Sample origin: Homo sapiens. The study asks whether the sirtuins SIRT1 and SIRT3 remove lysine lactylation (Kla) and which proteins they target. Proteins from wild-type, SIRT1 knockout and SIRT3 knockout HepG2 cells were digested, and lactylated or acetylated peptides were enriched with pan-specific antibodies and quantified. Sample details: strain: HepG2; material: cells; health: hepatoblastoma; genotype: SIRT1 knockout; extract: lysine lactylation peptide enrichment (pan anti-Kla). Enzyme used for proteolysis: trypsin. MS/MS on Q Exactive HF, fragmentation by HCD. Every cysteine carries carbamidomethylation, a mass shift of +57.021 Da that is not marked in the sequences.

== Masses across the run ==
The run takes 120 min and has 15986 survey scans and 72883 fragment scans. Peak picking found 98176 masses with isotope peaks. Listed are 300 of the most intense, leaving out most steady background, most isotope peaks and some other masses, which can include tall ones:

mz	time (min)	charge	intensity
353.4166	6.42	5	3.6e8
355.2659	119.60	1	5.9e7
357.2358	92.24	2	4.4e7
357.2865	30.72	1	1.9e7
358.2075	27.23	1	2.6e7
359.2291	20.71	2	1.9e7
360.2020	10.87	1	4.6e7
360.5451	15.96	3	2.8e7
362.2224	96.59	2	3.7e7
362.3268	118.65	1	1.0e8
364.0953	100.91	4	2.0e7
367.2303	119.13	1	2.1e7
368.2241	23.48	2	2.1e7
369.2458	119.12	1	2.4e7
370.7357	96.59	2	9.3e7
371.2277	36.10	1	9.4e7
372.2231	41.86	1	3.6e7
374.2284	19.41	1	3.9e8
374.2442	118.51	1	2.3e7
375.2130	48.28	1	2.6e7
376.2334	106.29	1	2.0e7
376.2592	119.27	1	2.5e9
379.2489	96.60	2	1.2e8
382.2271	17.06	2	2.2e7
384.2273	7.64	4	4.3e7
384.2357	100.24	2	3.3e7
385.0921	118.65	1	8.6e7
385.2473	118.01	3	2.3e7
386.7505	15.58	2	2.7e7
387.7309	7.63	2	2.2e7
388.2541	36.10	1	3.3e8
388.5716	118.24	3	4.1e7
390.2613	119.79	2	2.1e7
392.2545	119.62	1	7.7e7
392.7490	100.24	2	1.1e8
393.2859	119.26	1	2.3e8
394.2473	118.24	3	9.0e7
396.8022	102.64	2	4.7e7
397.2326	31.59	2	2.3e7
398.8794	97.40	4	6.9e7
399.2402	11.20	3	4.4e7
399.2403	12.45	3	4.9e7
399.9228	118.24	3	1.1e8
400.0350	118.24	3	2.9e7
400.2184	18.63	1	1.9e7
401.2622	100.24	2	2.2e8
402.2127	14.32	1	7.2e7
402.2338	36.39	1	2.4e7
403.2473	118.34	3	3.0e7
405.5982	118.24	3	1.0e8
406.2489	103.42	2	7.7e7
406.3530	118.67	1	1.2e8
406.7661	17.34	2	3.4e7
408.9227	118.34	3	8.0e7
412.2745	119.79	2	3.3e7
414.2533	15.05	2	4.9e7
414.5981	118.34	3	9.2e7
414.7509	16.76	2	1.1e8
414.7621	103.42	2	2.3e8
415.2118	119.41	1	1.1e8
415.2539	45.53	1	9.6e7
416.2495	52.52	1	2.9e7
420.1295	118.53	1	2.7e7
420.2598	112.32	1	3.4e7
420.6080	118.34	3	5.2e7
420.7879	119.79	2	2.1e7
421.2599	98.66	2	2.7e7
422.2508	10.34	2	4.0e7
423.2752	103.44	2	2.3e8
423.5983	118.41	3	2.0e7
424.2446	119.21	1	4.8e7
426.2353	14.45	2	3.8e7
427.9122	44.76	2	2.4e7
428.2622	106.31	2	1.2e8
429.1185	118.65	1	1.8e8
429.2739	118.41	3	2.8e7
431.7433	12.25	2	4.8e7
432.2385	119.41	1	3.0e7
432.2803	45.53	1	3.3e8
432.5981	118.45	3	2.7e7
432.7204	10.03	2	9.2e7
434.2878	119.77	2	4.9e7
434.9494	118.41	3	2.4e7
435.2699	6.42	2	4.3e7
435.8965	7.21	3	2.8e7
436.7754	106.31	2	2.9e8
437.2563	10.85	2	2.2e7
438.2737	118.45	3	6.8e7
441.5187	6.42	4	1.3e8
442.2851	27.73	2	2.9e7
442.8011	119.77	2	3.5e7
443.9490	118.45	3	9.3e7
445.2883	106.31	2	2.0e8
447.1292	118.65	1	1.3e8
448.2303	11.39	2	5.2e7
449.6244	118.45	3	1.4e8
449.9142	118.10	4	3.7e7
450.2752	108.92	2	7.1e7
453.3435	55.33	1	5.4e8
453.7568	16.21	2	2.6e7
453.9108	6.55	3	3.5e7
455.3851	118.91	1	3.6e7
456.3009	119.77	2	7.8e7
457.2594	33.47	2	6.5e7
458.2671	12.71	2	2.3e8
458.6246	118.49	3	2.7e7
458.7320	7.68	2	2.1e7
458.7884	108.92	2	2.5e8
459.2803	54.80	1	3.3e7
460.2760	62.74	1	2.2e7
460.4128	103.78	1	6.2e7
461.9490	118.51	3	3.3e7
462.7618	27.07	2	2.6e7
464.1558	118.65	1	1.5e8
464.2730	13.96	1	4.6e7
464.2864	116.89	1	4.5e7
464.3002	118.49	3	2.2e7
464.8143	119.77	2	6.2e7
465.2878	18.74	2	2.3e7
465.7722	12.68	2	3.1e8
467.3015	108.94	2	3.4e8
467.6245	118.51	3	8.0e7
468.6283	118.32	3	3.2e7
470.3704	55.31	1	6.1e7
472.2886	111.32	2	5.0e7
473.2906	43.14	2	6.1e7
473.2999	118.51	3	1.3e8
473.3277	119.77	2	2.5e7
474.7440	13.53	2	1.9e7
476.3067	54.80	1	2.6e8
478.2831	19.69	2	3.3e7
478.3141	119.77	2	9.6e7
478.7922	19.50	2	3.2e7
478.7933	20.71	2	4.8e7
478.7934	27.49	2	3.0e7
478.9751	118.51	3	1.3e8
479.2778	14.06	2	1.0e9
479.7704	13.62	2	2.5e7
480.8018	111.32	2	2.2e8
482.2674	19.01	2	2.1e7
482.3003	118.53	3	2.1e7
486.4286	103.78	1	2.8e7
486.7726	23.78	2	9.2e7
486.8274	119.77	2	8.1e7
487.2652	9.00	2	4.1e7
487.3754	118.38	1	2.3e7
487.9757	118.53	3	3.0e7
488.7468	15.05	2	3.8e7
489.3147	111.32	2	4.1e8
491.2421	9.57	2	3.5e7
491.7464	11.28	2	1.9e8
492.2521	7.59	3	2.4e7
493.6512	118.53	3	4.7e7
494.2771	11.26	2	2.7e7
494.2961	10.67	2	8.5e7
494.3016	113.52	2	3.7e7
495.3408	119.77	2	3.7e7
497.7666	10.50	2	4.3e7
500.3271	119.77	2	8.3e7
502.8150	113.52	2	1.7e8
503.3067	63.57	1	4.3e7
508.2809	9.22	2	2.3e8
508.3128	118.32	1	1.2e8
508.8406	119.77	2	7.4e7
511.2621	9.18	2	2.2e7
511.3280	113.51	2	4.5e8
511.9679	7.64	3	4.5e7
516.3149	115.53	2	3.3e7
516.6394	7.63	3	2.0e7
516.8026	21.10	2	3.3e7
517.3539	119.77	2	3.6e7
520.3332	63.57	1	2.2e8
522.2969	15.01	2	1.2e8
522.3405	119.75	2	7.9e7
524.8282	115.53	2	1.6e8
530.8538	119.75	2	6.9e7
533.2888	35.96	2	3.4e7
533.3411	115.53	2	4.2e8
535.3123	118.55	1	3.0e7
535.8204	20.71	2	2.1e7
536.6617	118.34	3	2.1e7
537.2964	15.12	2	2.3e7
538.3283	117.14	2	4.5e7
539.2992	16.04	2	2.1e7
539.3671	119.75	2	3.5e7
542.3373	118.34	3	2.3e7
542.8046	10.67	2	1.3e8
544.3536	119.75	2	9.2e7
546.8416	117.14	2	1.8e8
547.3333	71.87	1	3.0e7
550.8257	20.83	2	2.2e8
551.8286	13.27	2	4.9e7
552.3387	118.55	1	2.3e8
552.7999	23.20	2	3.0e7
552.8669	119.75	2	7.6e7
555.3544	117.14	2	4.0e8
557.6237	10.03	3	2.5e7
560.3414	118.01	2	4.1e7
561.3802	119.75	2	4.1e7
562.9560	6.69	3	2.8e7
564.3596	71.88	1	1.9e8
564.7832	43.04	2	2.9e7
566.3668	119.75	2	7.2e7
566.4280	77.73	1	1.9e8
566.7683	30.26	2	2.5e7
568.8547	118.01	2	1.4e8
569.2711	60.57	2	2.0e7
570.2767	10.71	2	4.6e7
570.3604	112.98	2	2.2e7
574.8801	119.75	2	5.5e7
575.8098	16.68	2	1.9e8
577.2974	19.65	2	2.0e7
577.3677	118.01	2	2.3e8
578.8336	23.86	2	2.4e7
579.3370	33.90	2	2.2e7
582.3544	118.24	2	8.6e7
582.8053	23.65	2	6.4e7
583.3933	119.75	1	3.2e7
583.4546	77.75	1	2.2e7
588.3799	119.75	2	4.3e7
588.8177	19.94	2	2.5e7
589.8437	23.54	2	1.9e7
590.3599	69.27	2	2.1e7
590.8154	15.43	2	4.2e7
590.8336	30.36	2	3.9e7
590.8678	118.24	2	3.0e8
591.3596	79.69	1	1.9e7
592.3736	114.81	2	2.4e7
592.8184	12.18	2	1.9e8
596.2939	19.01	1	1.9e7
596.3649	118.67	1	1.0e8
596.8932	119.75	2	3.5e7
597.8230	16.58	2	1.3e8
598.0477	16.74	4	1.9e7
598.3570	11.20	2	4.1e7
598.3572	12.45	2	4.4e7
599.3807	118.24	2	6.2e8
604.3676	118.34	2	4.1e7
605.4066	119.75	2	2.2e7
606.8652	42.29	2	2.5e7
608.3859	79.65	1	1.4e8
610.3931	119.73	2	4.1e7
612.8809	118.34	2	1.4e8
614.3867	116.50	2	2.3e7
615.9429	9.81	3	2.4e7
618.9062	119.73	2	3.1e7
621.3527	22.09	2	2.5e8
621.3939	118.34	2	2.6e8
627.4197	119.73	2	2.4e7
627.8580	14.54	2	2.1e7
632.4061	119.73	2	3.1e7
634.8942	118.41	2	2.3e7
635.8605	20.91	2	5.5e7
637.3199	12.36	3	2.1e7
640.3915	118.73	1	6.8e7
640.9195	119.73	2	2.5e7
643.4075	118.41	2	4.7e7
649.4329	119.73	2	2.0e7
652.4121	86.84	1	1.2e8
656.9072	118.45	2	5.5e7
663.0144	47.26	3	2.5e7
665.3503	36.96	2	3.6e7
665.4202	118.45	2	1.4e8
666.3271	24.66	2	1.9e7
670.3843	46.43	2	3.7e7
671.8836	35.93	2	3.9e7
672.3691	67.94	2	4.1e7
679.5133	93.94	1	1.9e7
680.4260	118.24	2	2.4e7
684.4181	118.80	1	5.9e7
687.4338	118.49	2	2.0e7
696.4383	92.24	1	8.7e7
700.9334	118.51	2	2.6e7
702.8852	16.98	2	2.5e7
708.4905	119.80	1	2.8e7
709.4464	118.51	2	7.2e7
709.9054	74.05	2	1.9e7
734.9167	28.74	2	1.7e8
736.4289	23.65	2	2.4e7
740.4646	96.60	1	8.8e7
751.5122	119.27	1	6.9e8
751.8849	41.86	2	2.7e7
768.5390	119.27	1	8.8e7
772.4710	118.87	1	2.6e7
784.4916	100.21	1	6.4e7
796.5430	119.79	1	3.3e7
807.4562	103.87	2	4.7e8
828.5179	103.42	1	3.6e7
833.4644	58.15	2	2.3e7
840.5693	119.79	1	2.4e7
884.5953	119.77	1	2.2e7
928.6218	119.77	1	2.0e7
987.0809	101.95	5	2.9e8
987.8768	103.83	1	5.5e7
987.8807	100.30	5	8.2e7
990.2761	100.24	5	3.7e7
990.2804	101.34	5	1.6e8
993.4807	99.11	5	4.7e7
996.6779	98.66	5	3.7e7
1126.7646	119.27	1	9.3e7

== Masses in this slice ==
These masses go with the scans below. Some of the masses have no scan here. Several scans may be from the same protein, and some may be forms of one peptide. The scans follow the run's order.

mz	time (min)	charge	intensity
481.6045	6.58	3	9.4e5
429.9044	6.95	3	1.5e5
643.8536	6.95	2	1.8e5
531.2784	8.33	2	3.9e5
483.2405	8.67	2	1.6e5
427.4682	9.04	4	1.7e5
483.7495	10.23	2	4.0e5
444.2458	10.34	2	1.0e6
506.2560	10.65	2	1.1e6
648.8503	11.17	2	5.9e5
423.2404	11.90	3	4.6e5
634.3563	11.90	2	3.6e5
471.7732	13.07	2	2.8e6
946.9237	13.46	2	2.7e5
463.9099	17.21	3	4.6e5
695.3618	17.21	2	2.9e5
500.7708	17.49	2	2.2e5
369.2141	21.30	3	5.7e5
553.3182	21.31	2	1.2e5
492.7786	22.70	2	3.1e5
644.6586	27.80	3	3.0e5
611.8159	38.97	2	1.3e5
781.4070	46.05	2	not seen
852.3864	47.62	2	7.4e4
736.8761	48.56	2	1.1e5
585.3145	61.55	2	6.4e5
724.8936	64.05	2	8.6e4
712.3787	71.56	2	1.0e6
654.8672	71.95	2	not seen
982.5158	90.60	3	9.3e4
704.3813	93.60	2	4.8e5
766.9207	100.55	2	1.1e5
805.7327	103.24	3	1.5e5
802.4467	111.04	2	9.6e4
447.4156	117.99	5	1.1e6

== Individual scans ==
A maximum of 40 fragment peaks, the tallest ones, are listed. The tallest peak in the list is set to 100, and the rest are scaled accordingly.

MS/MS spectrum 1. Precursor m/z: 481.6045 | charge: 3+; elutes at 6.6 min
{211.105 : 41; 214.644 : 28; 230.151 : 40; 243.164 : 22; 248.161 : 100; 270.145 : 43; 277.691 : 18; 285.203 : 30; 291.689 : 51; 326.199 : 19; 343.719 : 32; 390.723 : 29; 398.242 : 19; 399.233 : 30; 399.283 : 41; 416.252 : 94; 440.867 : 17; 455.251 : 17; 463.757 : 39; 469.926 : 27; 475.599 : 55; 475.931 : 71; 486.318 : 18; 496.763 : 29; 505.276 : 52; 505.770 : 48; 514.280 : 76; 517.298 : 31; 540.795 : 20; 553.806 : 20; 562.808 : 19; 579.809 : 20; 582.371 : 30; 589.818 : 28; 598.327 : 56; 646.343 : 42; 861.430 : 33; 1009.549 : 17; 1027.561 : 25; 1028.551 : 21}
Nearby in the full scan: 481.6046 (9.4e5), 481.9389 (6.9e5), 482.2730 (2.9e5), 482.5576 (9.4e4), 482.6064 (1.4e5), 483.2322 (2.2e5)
ID: RKPK[Lactyl]SQETPATK
Reliability: 0.70
From: U1 small nuclear ribonucleoprotein A (SNRPA, P09012), if the peptide is right
Identified fragments: 230.151 (y2-H2O), 248.161 (y2), 270.145 (int(TPA)), 285.203 (b2), 291.689 (b4++), 326.199 (b5-H2O++), 390.723 (b6-NH3++), 398.242 (y4-H2O), 399.233 (b6++), 416.252 (y4), 455.251 (b7-NH3++), 463.757 (b7++), 475.599 (precursor-H2O+++), 475.931 (precursor-NH3+++), 505.276 (b8-H2O++), 505.770 (b8-NH3++), 514.280 (b8++), 517.298 (y5), 553.806 (b9-H2O++), 562.808 (b9++), 579.809 (y10++), 582.371 (b4), 589.818 (b10-NH3++), 598.327 (b10++), 646.343 (y6), 861.430 (y8), 1009.549 (b8-H2O), 1027.561 (b8)

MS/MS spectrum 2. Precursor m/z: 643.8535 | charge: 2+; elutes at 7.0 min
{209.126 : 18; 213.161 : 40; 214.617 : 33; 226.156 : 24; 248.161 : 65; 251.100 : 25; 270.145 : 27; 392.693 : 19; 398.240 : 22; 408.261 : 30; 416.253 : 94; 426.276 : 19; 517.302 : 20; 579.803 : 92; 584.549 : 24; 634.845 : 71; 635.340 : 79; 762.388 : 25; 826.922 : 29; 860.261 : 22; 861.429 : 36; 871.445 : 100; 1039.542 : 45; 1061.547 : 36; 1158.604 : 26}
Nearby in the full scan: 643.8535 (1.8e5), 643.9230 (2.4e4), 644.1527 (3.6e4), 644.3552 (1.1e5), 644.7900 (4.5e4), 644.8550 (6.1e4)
ID: KPK[Lactyl]SQETPATK
Reliability: 0.75
From: U1 small nuclear ribonucleoprotein A (SNRPA, P09012), if the peptide is right
Identified fragments: 209.126 (b2-NH3), 226.156 (b2), 248.161 (y2), 270.145 (int(TPA)), 398.240 (y4-H2O), 408.261 (b3-H2O), 416.253 (y4), 426.276 (b3), 517.302 (y5), 579.803 (y10++), 634.845 (precursor-H2O++), 635.340 (precursor-NH3++), 861.429 (y8), 871.445 (b7), 1039.542 (b9), 1061.547 (y9), 1158.604 (y10)

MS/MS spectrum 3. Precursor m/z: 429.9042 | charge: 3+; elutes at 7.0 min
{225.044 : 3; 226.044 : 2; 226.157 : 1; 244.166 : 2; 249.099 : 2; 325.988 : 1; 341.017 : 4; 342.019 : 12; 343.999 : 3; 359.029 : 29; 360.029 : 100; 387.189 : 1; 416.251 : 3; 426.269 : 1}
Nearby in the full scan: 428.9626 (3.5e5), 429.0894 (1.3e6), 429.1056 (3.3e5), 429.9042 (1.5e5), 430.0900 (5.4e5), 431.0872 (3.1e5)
ID: K[Lactyl]PKSQETPATK as its M+1 isotope
Reliability: 0.20
Close rivals: KPK[Lactyl]SQETPATK as its M+1 isotope - 0.15
From: U1 small nuclear ribonucleoprotein A (SNRPA, P09012), if the peptide is right
Identified fragments under the best match: 416.251 (y4), 426.269 (b3)

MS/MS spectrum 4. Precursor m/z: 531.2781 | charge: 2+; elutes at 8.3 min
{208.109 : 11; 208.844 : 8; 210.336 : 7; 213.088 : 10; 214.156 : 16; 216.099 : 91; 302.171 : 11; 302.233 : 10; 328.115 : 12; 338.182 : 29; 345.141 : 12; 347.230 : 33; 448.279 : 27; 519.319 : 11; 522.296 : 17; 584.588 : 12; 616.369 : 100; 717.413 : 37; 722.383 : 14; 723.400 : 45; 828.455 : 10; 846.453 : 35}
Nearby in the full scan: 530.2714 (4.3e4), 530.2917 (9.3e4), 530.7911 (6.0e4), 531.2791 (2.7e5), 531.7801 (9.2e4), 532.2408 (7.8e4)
ID: SQETPATK[Lactyl]K
Reliability: 0.70
From: U1 small nuclear ribonucleoprotein A (SNRPA, P09012), if the peptide is right
Identified fragments: 216.099 (b2), 302.171 (int(TK[Lactyl])), 328.115 (b3-NH3), 345.141 (b3), 347.230 (y2), 448.279 (y3), 519.319 (y4), 616.369 (y5), 717.413 (y6), 828.455 (y7-H2O), 846.453 (y7)

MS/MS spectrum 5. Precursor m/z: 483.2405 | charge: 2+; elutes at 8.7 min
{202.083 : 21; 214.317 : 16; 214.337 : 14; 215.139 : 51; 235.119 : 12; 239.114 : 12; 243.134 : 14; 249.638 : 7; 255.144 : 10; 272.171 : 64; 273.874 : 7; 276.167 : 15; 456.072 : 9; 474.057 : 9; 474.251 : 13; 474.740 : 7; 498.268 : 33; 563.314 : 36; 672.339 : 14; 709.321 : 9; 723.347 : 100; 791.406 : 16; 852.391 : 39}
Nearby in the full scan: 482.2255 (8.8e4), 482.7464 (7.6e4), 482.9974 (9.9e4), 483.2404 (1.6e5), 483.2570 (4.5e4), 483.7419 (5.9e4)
ID: IECSK[Lactyl]TR
Reliability: 0.90
From: ESF1 homolog (ESF1, Q9H501)
Identified fragments: 215.139 (a2), 243.134 (b2), 276.167 (y2), 563.314 (y4), 723.347 (y5), 852.391 (y6)

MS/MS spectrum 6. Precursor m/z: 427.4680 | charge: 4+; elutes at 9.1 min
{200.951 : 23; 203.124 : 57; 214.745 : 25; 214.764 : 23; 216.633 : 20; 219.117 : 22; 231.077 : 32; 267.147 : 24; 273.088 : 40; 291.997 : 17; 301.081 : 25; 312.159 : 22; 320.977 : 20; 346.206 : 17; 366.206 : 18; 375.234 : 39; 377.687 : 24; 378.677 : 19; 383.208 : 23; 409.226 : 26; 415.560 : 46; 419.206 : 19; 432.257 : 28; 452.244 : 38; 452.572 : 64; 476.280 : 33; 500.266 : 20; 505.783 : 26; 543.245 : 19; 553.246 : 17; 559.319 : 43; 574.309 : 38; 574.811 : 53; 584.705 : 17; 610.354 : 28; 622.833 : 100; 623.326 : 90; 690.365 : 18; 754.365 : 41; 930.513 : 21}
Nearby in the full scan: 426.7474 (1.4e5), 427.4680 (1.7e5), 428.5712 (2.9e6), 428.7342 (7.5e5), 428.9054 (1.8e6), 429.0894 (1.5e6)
ID: unknown

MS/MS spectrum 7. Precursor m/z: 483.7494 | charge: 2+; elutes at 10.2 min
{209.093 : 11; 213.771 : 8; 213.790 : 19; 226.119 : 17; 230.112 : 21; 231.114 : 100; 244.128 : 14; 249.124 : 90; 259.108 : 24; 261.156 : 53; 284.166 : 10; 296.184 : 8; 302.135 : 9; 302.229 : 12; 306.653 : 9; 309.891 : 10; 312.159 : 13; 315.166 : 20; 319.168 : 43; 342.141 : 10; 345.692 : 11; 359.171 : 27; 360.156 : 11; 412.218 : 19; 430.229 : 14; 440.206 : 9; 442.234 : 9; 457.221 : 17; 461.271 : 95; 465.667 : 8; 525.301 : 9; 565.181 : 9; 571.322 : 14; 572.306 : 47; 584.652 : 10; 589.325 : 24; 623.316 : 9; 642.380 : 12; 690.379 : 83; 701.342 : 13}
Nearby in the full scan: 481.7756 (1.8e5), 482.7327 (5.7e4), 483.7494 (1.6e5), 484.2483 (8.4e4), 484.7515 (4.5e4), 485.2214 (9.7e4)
ID: EFTQK[Lactyl]NK
Reliability: 0.90
From: ESF1 homolog (ESF1, Q9H501)
Identified fragments: 230.112 (int(TQ)), 244.128 (y2-NH3), 249.124 (a2), 259.108 (b2-H2O), 261.156 (y2), 315.166 (int(K[Lactyl]N)), 345.692 (y5++), 360.156 (b3-H2O), 412.218 (int(TQK[Lactyl]-H2O)), 430.229 (int(TQK[Lactyl])), 461.271 (y3), 571.322 (y4-H2O), 572.306 (y4-NH3), 589.325 (y4), 690.379 (y5)

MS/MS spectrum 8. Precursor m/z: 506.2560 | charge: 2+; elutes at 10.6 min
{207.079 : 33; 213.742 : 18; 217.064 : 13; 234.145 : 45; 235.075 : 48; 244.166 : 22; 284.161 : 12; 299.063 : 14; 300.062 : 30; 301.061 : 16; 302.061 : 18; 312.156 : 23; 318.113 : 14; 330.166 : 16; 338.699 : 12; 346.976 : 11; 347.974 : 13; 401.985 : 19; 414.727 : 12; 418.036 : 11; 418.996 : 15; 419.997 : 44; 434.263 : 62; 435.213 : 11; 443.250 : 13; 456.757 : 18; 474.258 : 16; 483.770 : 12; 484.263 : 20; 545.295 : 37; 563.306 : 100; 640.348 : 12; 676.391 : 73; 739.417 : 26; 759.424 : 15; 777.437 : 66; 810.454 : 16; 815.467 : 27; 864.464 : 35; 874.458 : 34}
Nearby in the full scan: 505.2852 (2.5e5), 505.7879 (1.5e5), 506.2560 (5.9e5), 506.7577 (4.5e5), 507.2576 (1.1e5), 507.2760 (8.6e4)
ID: M[Oxidation]STLEK[Lactyl]SK
Reliability: 0.90
From: Craniofacial development protein 1 (CFDP1, Q9UEE9)
Identified fragments: 207.079 (a2), 217.064 (b2-H2O), 234.145 (y2), 235.075 (b2), 312.156 (int(EK[Lactyl]-H2O)), 318.113 (b3-H2O), 330.166 (int(EK[Lactyl])), 338.699 (y5++), 434.263 (y3), 443.250 (int(LEK[Lactyl])), 474.258 (precursor-CH4SO++), 545.295 (y4-H2O), 563.306 (y4), 676.391 (y5), 759.424 (y6-H2O), 777.437 (y6), 864.464 (y7)

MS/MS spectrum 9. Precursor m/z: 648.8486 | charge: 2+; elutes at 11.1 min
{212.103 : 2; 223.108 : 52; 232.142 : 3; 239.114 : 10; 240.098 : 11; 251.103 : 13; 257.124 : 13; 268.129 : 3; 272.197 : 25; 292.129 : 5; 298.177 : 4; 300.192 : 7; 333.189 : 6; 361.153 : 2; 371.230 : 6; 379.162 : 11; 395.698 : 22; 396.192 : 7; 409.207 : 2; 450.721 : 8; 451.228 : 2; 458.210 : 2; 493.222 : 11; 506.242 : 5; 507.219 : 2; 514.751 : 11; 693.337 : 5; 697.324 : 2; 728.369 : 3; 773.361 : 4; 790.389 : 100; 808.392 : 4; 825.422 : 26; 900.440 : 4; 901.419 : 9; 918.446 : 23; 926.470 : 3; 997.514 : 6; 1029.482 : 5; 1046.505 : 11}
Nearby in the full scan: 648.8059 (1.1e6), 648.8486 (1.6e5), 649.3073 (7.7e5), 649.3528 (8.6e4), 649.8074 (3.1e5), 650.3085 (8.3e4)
ID: K[Lactyl]VATPPNQNQK
Reliability: 0.40
From: Transmembrane protein 214 (TMEM214, Q6NUQ4), if the peptide is right
Identified fragments: 272.197 (a2), 300.192 (b2), 371.230 (b3), 728.369 (y6), 808.392 (y7-NH3), 825.422 (y7), 926.470 (y8), 997.514 (y9)

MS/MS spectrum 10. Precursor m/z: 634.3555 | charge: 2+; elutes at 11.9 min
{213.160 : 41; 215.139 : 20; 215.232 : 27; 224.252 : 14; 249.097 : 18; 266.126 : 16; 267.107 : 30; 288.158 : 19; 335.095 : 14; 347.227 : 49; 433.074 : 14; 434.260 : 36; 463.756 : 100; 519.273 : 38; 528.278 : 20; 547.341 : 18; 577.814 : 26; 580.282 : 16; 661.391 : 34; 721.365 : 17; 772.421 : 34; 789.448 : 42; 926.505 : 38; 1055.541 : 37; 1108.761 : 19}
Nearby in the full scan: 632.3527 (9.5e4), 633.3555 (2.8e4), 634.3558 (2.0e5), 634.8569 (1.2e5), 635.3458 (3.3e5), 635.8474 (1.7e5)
ID: IVEHQNLSK[Lactyl]K
Reliability: 0.80
Close rivals: IVEHQNLSKK[Lactyl] - 0.10
From: ESF1 homolog (ESF1, Q9H501)
Identified fragments under the best match: 213.160 (b2), 249.097 (int(EH-H2O)), 266.126 (int(HQ)), 267.107 (int(EH)), 347.227 (y2), 434.260 (y3), 463.756 (y7++), 519.273 (y8-H2O++), 528.278 (y8++), 547.341 (y4), 577.814 (y9++), 661.391 (y5), 721.365 (b6), 772.421 (y6-NH3), 789.448 (y6), 926.505 (y7), 1055.541 (y8)

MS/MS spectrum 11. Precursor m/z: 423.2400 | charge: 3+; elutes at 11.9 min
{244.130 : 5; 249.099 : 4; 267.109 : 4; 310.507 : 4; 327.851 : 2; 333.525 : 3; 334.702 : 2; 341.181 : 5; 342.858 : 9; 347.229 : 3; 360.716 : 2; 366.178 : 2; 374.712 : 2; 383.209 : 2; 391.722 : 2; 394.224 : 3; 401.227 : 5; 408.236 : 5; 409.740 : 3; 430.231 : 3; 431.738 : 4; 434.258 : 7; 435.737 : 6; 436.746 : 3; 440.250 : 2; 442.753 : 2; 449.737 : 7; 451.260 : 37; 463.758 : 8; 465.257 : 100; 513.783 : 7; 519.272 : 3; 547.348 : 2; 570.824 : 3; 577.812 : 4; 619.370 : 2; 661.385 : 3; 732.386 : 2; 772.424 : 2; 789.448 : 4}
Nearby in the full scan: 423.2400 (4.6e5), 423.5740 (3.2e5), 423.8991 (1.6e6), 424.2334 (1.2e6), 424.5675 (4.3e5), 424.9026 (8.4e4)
ID: IVEHQNLSK[Lactyl]K
Reliability: 0.35
From: ESF1 homolog (ESF1, Q9H501), if the peptide is right
Identified fragments: 347.229 (y2), 434.258 (y3), 463.758 (y7++), 519.272 (y8-H2O++), 547.348 (y4), 577.812 (y9++), 661.385 (y5), 772.424 (y6-NH3), 789.448 (y6)

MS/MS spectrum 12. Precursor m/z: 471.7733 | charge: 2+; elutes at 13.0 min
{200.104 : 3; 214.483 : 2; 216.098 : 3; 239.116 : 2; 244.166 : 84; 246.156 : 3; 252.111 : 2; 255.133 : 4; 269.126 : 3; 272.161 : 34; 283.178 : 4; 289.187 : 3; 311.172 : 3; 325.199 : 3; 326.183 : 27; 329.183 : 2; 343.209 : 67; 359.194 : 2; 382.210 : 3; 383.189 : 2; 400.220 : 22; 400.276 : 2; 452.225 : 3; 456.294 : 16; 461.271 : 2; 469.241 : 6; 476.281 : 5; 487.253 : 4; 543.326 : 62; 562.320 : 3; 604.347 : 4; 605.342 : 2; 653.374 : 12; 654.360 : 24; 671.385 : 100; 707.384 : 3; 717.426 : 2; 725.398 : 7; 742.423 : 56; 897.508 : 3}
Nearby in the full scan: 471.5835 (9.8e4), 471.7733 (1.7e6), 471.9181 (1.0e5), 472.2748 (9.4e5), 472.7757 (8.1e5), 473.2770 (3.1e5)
ID: K[Lactyl]AQSIPAR
Reliability: 0.90
From: Craniofacial development protein 1 (CFDP1, Q9UEE9)
Identified fragments: 200.104 (int(AQ)), 216.098 (int(QS)), 244.166 (a2), 246.156 (y2), 255.133 (b2-NH3), 272.161 (b2), 311.172 (int(QSI-H2O)), 325.199 (y3-H2O), 326.183 (y3-NH3), 329.183 (int(QSI)), 343.209 (y3), 382.210 (b3-H2O), 383.189 (b3-NH3), 400.220 (b3), 456.294 (y4), 469.241 (b4-H2O), 487.253 (b4), 543.326 (y5), 653.374 (y6-H2O), 654.360 (y6-NH3), 671.385 (y6), 725.398 (y7-NH3), 742.423 (y7)

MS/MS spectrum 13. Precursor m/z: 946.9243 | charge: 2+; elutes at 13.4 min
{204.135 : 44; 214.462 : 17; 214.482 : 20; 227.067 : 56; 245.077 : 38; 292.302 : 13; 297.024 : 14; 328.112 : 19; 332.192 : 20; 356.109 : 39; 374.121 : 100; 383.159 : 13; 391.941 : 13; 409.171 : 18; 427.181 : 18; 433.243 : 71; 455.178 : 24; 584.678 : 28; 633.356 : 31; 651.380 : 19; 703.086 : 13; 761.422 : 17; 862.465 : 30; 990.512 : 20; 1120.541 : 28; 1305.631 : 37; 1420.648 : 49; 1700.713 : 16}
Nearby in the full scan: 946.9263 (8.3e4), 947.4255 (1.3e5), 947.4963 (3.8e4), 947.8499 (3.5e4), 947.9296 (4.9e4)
ID: EDEVDGEEQTQK[Lactyl]TQGK
Reliability: 0.90
From: Craniofacial development protein 1 (CFDP1, Q9UEE9)
Identified fragments: 204.135 (y2), 227.067 (b2-H2O), 245.077 (b2), 332.192 (y3), 356.109 (b3-H2O), 374.121 (b3), 433.243 (y4), 455.178 (b4-H2O), 633.356 (y5), 761.422 (y6), 862.465 (y7), 990.512 (y8), 1305.631 (y11), 1420.648 (y12)

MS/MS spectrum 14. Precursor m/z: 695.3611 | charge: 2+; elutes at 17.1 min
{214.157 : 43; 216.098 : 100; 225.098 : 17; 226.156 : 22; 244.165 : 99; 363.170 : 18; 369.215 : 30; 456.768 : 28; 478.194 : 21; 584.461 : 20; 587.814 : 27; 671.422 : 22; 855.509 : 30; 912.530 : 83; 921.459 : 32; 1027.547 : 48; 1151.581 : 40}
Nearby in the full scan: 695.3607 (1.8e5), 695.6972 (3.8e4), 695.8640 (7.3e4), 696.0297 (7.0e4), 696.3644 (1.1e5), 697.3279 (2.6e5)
ID: TNFDGPSAK[Lactyl]RPK
Reliability: 0.90
From: EKC/KEOPS complex subunit GON7 (GON7, Q9BXV9)
Identified fragments: 216.098 (b2), 226.156 (y2-H2O), 244.165 (y2), 363.170 (b3), 456.768 (y8++), 478.194 (b4), 587.814 (y10++), 671.422 (y5), 855.509 (y7), 912.530 (y8), 1027.547 (y9)

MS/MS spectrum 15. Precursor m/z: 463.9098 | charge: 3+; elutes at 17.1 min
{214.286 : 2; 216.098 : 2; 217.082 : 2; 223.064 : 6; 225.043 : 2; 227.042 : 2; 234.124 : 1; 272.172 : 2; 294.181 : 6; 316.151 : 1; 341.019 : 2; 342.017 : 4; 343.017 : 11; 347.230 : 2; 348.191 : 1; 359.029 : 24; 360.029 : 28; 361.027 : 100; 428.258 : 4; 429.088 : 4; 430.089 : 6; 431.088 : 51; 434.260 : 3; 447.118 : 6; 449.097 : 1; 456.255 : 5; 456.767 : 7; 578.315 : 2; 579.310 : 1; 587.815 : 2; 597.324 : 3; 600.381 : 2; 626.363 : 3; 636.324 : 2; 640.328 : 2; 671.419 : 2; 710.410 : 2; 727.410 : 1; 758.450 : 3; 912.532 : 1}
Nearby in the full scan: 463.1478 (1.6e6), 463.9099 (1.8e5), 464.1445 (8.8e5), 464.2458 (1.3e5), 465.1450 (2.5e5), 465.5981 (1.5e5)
ID: TNFDGPSAK[Lactyl]RPK
Reliability: 0.30
Close rivals: TNFDGPSAKRPK[Lactyl] - 0.05
From: EKC/KEOPS complex subunit GON7 (GON7, Q9BXV9), if the peptide is right
Identified fragments under the best match: 216.098 (b2), 428.258 (y7++), 456.767 (y8++), 587.815 (y10++), 600.381 (y4), 636.324 (y11-NH3++), 671.419 (y5), 758.450 (y6), 912.532 (y8)

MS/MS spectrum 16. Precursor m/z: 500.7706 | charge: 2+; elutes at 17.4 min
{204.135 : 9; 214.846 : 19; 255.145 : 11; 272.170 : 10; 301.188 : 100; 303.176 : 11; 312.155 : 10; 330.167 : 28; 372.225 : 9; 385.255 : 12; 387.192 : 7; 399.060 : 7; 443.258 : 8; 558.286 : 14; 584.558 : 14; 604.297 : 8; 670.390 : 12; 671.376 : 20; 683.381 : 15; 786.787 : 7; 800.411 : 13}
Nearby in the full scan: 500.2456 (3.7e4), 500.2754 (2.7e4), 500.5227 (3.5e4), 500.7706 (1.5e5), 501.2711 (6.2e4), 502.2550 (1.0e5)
ID: K[Lactyl]ELDAAPGK
Reliability: 0.75
From: Protein SDA1 homolog (SDAD1, Q9NVU7), if the peptide is right
Identified fragments: 204.135 (y2), 301.188 (y3), 312.155 (b2-H2O), 330.167 (b2), 372.225 (y4), 558.286 (b4), 671.376 (y7), 800.411 (y8)

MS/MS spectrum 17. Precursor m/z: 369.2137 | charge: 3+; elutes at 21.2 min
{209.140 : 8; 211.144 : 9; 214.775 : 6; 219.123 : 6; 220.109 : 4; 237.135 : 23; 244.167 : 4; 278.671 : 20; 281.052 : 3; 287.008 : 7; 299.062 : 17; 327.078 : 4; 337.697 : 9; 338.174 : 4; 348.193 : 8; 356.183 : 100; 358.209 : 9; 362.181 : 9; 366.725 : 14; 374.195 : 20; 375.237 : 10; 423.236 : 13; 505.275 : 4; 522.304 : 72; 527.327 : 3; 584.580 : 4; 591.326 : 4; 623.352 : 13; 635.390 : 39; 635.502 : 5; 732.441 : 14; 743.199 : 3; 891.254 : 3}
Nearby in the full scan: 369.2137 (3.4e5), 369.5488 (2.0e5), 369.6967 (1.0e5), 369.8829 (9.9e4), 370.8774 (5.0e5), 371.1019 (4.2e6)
ID: HVHPLFK[Lactyl]R
Reliability: 0.90
From: General transcription and DNA repair factor IIH helicase/translocase subunit XPB (ERCC3, P19447)
Identified fragments: 209.140 (a2), 211.144 (int(PL)), 219.123 (b2-H2O), 237.135 (b2), 348.193 (int(FK[Lactyl])), 356.183 (b3-H2O), 358.209 (y2-NH3), 366.725 (y5++), 374.195 (b3), 375.237 (y2), 505.275 (y3-NH3), 522.304 (y3), 635.390 (y4), 732.441 (y5)

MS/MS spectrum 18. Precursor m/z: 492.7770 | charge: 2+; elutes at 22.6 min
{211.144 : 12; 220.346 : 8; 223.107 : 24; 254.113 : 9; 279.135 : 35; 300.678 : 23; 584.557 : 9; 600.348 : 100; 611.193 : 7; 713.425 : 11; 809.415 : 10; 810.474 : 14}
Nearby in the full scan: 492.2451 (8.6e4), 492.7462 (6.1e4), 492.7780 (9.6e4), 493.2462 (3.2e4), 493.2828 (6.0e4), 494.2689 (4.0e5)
ID: SSPLPAK[Lactyl]GR
Reliability: 0.35
From: 7SK snRNA methylphosphate capping enzyme (MEPCE, Q7L2J0), if the peptide is right
Identified fragments: 211.144 (int(PL)), 254.113 (b3-H2O), 300.678 (y5++), 600.348 (y5), 713.425 (y6), 810.474 (y7)

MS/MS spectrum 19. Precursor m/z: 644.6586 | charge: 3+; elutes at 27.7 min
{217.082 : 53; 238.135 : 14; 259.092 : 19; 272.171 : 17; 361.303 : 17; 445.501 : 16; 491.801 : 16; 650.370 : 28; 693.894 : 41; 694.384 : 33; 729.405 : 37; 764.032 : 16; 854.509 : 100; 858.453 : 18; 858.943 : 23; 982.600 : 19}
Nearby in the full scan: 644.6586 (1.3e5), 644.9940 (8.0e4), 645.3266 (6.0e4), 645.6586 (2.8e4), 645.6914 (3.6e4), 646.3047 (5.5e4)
ID: SEEEASSTEKPTK[Lactyl]ALPR
Reliability: 0.30
From: Nucleolar protein 12 (NOL12, Q9UGY1), if the peptide is right
Identified fragments: 217.082 (b2), 259.092 (int(EE)), 272.171 (y2), 491.801 (y8++), 650.370 (y11++), 693.894 (y12++), 729.405 (y13++), 854.509 (y7), 858.453 (y15++), 982.600 (y8)

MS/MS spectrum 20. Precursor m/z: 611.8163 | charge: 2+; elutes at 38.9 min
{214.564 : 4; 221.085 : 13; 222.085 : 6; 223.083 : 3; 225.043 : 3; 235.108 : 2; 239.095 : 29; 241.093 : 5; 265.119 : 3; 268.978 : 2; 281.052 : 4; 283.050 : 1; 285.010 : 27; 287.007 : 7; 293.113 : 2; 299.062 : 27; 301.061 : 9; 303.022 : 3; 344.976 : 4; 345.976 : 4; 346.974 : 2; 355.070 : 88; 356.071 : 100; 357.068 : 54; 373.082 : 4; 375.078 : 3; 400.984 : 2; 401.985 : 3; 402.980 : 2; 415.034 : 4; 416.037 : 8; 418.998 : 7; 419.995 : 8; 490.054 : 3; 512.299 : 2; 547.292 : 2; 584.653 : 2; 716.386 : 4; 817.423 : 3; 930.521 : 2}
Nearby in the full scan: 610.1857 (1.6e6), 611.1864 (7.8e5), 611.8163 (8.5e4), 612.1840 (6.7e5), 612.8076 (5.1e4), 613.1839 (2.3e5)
ID: EYLTGFHK[Lactyl]R
Reliability: 0.30
From: Nucleolar protein 12 (NOL12, Q9UGY1), if the peptide is right
Identified fragments: 265.119 (a2), 293.113 (b2), 512.299 (y3), 547.292 (y8++), 716.386 (y5), 817.423 (y6), 930.521 (y7)

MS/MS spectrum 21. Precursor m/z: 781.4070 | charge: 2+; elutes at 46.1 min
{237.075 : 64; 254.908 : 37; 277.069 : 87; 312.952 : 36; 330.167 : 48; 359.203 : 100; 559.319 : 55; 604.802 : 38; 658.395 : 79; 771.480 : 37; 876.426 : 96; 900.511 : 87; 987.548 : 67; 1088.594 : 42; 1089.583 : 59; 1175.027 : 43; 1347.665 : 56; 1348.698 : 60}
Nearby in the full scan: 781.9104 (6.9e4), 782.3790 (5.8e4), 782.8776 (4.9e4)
ID: TLDSGTSEIVK[Lactyl]SPR
Reliability: 0.90
From: ESF1 homolog (ESF1, Q9H501)
Identified fragments: 330.167 (b3), 359.203 (y3), 559.319 (y4), 658.395 (y5), 771.480 (y6), 900.511 (y7), 987.548 (y8), 1088.594 (y9), 1347.665 (y12)

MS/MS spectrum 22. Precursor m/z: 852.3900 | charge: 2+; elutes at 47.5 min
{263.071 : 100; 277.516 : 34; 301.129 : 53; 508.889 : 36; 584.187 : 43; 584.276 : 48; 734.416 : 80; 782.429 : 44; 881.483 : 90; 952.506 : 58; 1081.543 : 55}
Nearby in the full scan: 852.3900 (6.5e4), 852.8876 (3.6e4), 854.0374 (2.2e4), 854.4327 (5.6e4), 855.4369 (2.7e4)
ID: M[Oxidation]DSCIEAFGTTK[Lactyl]QK
Reliability: 0.35
From: DNA-directed RNA polymerase I subunit RPA49 (POLR1E, Q9GZS1), if the peptide is right
Identified fragments: 263.071 (b2), 734.416 (y6), 881.483 (y7), 952.506 (y8), 1081.543 (y9)

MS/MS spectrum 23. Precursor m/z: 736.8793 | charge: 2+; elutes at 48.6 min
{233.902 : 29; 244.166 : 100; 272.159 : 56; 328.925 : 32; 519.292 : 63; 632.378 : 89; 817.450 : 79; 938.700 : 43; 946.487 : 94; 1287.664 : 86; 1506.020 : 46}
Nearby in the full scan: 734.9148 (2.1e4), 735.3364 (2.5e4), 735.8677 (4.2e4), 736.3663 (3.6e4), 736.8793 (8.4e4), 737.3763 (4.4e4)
ID: NAGGGGLENALSK[Lactyl]GR
Reliability: 0.40
From: Immunity-related GTPase family Q protein (IRGQ, Q8WZA9), if the peptide is right
Identified fragments: 272.159 (int(ALS)), 519.292 (y4), 632.378 (y5), 817.450 (y7), 946.487 (y8), 1287.664 (y13)

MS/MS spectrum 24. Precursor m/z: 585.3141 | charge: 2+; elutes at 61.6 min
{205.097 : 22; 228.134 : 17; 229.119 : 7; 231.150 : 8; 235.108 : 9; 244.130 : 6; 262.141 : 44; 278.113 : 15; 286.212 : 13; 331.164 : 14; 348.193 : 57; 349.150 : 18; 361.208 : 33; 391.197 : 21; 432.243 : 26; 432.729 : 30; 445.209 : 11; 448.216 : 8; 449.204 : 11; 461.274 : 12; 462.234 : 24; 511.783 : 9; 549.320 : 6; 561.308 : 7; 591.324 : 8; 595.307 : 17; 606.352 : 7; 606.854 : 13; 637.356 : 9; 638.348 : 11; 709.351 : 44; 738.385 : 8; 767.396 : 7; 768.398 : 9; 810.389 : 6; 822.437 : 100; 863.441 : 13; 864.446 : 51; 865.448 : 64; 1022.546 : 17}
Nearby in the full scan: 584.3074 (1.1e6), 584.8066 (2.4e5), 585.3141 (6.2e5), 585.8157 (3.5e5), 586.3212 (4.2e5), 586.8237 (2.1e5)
ID: FK[Lactyl]LNYAVDK
Reliability: 0.90
From: ESF1 homolog (ESF1, Q9H501)
Identified fragments: 228.134 (int(LN)), 235.108 (int(YA)), 244.130 (y2-H2O), 262.141 (y2), 278.113 (int(NY)), 331.164 (b2-NH3), 348.193 (b2), 349.150 (int(NYA)), 361.208 (y3), 391.197 (int(LNY)), 432.243 (y4), 448.216 (int(NYAV)), 449.204 (int(YAVD)), 461.274 (b3), 462.234 (int(LNYA)), 511.783 (y8++), 595.307 (y5), 709.351 (y6), 738.385 (b5), 822.437 (y7), 1022.546 (y8)

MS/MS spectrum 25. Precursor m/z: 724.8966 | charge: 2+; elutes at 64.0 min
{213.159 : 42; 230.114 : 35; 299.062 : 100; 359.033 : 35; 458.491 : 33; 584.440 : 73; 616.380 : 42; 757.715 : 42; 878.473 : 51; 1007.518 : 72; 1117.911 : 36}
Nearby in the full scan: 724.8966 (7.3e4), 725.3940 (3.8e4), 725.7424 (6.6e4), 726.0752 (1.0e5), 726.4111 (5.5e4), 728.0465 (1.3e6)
ID: VLTQEDFQK[Lactyl]IR
Reliability: 0.40
From: Protein SDA1 homolog (SDAD1, Q9NVU7), if the peptide is right
Identified fragments: 213.159 (b2), 616.380 (y4), 878.473 (y6), 1007.518 (y7)

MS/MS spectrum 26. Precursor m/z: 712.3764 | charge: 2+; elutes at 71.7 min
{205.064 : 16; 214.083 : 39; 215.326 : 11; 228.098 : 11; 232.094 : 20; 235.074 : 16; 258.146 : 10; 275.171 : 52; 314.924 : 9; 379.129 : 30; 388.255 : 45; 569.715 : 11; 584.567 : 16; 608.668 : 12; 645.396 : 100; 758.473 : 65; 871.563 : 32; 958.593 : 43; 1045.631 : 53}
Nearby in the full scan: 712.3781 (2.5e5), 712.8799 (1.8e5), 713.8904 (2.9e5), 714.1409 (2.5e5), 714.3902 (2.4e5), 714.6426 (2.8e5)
ID: SSGM[Oxidation]SSLLGK[Lactyl]IGAK
Reliability: 0.90
From: Craniofacial development protein 1 (CFDP1, Q9UEE9)
Identified fragments: 205.064 (int(GM[Oxidation])), 214.083 (b3-H2O), 232.094 (b3), 235.074 (int(M[Oxidation]S)), 258.146 (y3-NH3), 275.171 (y3), 379.129 (b4), 388.255 (y4), 645.396 (y6), 758.473 (y7), 871.563 (y8), 958.593 (y9), 1045.631 (y10)

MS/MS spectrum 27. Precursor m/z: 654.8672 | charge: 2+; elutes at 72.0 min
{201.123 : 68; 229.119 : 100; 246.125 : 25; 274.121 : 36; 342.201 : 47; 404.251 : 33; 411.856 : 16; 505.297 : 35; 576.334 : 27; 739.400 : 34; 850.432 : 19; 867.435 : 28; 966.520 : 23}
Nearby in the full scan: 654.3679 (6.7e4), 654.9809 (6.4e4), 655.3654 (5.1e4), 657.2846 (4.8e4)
ID: DLLVQYATGK[Lactyl]K as its M+1 isotope
Reliability: 0.75
From: Protein SDA1 homolog (SDAD1, Q9NVU7), if the peptide is right
Identified fragments: 201.123 (a2), 229.119 (b2), 342.201 (b3), 404.251 (y3), 505.297 (y4), 576.334 (y5), 739.400 (y6), 850.432 (y7-NH3), 966.520 (y8)

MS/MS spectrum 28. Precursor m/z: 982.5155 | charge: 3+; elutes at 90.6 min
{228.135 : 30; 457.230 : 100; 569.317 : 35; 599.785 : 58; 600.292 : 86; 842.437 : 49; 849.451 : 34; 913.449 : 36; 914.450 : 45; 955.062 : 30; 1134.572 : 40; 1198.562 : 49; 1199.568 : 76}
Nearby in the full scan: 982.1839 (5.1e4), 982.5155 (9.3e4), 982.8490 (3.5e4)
ID: K[Lactyl]AVQGGGATPVVGAVQGPVPGMPPM[Oxidation]TQAPR as its M+2 isotope
Reliability: 0.40
From: U1 small nuclear ribonucleoprotein A (SNRPA, P09012), if the peptide is right
Identified fragments: 228.135 (int(VQ)), 457.230 (y8++), 569.317 (b12++), 599.785 (y11++), 842.437 (b9), 849.451 (y8-CH4SO), 913.449 (y8), 914.450 (y8 isotope), 1134.572 (y11-CH4SO), 1198.562 (y11), 1199.568 (y11 isotope)

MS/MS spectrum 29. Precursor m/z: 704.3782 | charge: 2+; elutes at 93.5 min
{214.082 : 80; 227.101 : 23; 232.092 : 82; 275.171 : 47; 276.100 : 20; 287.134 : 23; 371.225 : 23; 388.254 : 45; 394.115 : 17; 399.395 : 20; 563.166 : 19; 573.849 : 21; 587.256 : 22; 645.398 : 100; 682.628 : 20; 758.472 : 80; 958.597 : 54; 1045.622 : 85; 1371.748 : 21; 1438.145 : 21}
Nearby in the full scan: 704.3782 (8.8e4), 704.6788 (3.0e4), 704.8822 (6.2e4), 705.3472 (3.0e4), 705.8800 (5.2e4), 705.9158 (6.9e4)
Relative to scan 26, this peptide measures about 16.00 Da lighter. Recurring here: that scan's b3, y3, y4, y6, y7, y9 and y10.
ID: SSGMSSLLGK[Lactyl]IGAK
Reliability: 0.90
From: Craniofacial development protein 1 (CFDP1, Q9UEE9)
Identified fragments: 214.082 (b3-H2O), 232.092 (b3), 275.171 (y3), 276.100 (int(SGM)), 371.225 (y4-NH3), 388.254 (y4), 645.398 (y6), 758.472 (y7), 958.597 (y9), 1045.622 (y10)

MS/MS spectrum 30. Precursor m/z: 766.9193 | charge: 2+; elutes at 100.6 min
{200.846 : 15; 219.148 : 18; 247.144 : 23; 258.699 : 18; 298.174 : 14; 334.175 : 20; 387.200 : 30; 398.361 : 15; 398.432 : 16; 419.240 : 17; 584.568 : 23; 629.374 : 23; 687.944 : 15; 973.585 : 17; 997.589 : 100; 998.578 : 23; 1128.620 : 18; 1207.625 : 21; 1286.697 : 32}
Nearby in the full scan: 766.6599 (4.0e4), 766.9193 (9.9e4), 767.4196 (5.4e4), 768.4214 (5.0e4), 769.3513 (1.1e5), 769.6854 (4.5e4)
ID: FVSAMPK[Lactyl]APIPFR
Reliability: 0.90
From: GTPase-activating protein and VPS9 domain-containing protein 1 (GAPVD1, Q14C86)
Identified fragments: 219.148 (a2), 247.144 (b2), 298.174 (int(PK[Lactyl])), 334.175 (b3), 387.200 (b4-H2O), 419.240 (y3), 629.374 (y5), 997.589 (y8), 1128.620 (y9), 1286.697 (y11)

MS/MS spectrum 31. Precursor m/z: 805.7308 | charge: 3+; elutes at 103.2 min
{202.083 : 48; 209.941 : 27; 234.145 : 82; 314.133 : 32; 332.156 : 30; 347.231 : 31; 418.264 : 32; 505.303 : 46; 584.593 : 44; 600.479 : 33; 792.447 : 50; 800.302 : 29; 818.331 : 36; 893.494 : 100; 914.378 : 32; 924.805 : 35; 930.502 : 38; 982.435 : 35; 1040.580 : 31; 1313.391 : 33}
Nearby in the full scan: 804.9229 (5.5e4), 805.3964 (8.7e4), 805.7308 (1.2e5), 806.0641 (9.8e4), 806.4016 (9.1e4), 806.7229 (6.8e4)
ID: NSEGEATELITETFTSK[Lactyl]SAISK
Reliability: 0.40
From: General transcription and DNA repair factor IIH helicase/translocase subunit XPB (ERCC3, P19447), if the peptide is right
Identified fragments: 202.083 (b2), 234.145 (y2), 347.231 (y3), 418.264 (y4), 505.303 (y5), 792.447 (y7), 800.302 (b8-H2O), 818.331 (b8), 893.494 (y8), 914.378 (b9-NH3), 1040.580 (y9)

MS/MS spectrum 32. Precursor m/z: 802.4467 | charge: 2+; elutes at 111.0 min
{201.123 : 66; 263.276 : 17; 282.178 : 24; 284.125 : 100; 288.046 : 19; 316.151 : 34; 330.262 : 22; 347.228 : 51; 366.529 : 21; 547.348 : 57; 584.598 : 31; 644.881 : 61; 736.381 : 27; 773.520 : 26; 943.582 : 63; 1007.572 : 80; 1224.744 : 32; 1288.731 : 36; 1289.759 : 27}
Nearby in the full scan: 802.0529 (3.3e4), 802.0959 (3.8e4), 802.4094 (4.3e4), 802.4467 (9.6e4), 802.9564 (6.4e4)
ID: SIDPALSM[Oxidation]LIK[Lactyl]SIK
Reliability: 0.40
From: ESF1 homolog (ESF1, Q9H501), if the peptide is right
Identified fragments: 201.123 (b2), 284.125 (int(DPA)), 316.151 (b3), 347.228 (y3), 547.348 (y4), 644.881 (y11++), 773.520 (y6), 943.582 (y8-CH4SO), 1007.572 (y8), 1288.731 (y11)

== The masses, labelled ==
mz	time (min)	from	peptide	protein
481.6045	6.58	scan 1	RKPK[Lactyl]SQETPATK (uncertain)	SNRPA, if the peptide is right
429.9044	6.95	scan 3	K[Lactyl]PKSQETPATK as its M+1 isotope (only a guess)	SNRPA, if the peptide is right
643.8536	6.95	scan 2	KPK[Lactyl]SQETPATK (uncertain)	SNRPA, if the peptide is right
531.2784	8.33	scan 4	SQETPATK[Lactyl]K (uncertain)	SNRPA, if the peptide is right
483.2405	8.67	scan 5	IECSK[Lactyl]TR	ESF1
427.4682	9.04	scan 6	unknown	-
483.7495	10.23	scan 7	EFTQK[Lactyl]NK	ESF1
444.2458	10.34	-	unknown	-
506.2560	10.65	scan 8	M[Oxidation]STLEK[Lactyl]SK	CFDP1
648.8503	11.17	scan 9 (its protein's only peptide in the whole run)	K[Lactyl]VATPPNQNQK (only a guess)	TMEM214, if the peptide is right (rests on one peptide)
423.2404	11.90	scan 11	IVEHQNLSK[Lactyl]K (only a guess)	ESF1, if the peptide is right
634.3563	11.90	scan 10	IVEHQNLSK[Lactyl]K (site uncertain)	ESF1
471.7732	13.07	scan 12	K[Lactyl]AQSIPAR	CFDP1
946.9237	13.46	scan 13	EDEVDGEEQTQK[Lactyl]TQGK	CFDP1
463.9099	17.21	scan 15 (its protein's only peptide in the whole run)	TNFDGPSAK[Lactyl]RPK (only a guess)	GON7, if the peptide is right (rests on one peptide)
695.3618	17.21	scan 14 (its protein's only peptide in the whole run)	TNFDGPSAK[Lactyl]RPK	GON7 (rests on one peptide)
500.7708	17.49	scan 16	K[Lactyl]ELDAAPGK (uncertain)	SDAD1, if the peptide is right
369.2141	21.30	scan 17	HVHPLFK[Lactyl]R	ERCC3
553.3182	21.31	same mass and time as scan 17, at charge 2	HVHPLFK[Lactyl]R	ERCC3
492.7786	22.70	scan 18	SSPLPAK[Lactyl]GR (only a guess)	MEPCE, if the peptide is right
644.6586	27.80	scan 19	SEEEASSTEKPTK[Lactyl]ALPR (only a guess)	NOL12, if the peptide is right
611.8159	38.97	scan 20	EYLTGFHK[Lactyl]R (only a guess)	NOL12, if the peptide is right
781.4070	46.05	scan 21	TLDSGTSEIVK[Lactyl]SPR	ESF1
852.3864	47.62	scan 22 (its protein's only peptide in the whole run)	M[Oxidation]DSCIEAFGTTK[Lactyl]QK (only a guess)	POLR1E, if the peptide is right (rests on one peptide)
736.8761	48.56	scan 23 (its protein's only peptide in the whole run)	NAGGGGLENALSK[Lactyl]GR (only a guess)	IRGQ, if the peptide is right (rests on one peptide)
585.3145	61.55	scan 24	FK[Lactyl]LNYAVDK	ESF1
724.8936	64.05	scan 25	VLTQEDFQK[Lactyl]IR (only a guess)	SDAD1, if the peptide is right
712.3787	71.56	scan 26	SSGM[Oxidation]SSLLGK[Lactyl]IGAK	CFDP1
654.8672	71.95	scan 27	DLLVQYATGK[Lactyl]K as its M+1 isotope (uncertain)	SDAD1, if the peptide is right
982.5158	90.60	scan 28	K[Lactyl]AVQGGGATPVVGAVQGPVPGMPPM[Oxidation]TQAPR as its M+2 isotope (only a guess)	SNRPA, if the peptide is right
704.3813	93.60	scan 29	SSGMSSLLGK[Lactyl]IGAK	CFDP1
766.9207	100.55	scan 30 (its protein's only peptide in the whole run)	FVSAMPK[Lactyl]APIPFR	GAPVD1 (rests on one peptide)
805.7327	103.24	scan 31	NSEGEATELITETFTSK[Lactyl]SAISK (only a guess)	ERCC3, if the peptide is right
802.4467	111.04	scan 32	SIDPALSM[Oxidation]LIK[Lactyl]SIK (only a guess)	ESF1, if the peptide is right
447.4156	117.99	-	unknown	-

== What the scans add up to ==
- Scans 5, 7, 10, 21 and 24: 5 peptides of ESF1 homolog (ESF1, Q9H501). These scans cover residues 47-55, 160-166, 187-207 and 728-737 of its 851 residues. Scans 11 and 32 may belong here too.
- Scans 8, 12, 13, 26 and 29: 4 peptides of Craniofacial development protein 1 (CFDP1, Q9UEE9). These scans cover residues 36-51, 54-61, 221-234 and 238-245 of its 299 residues.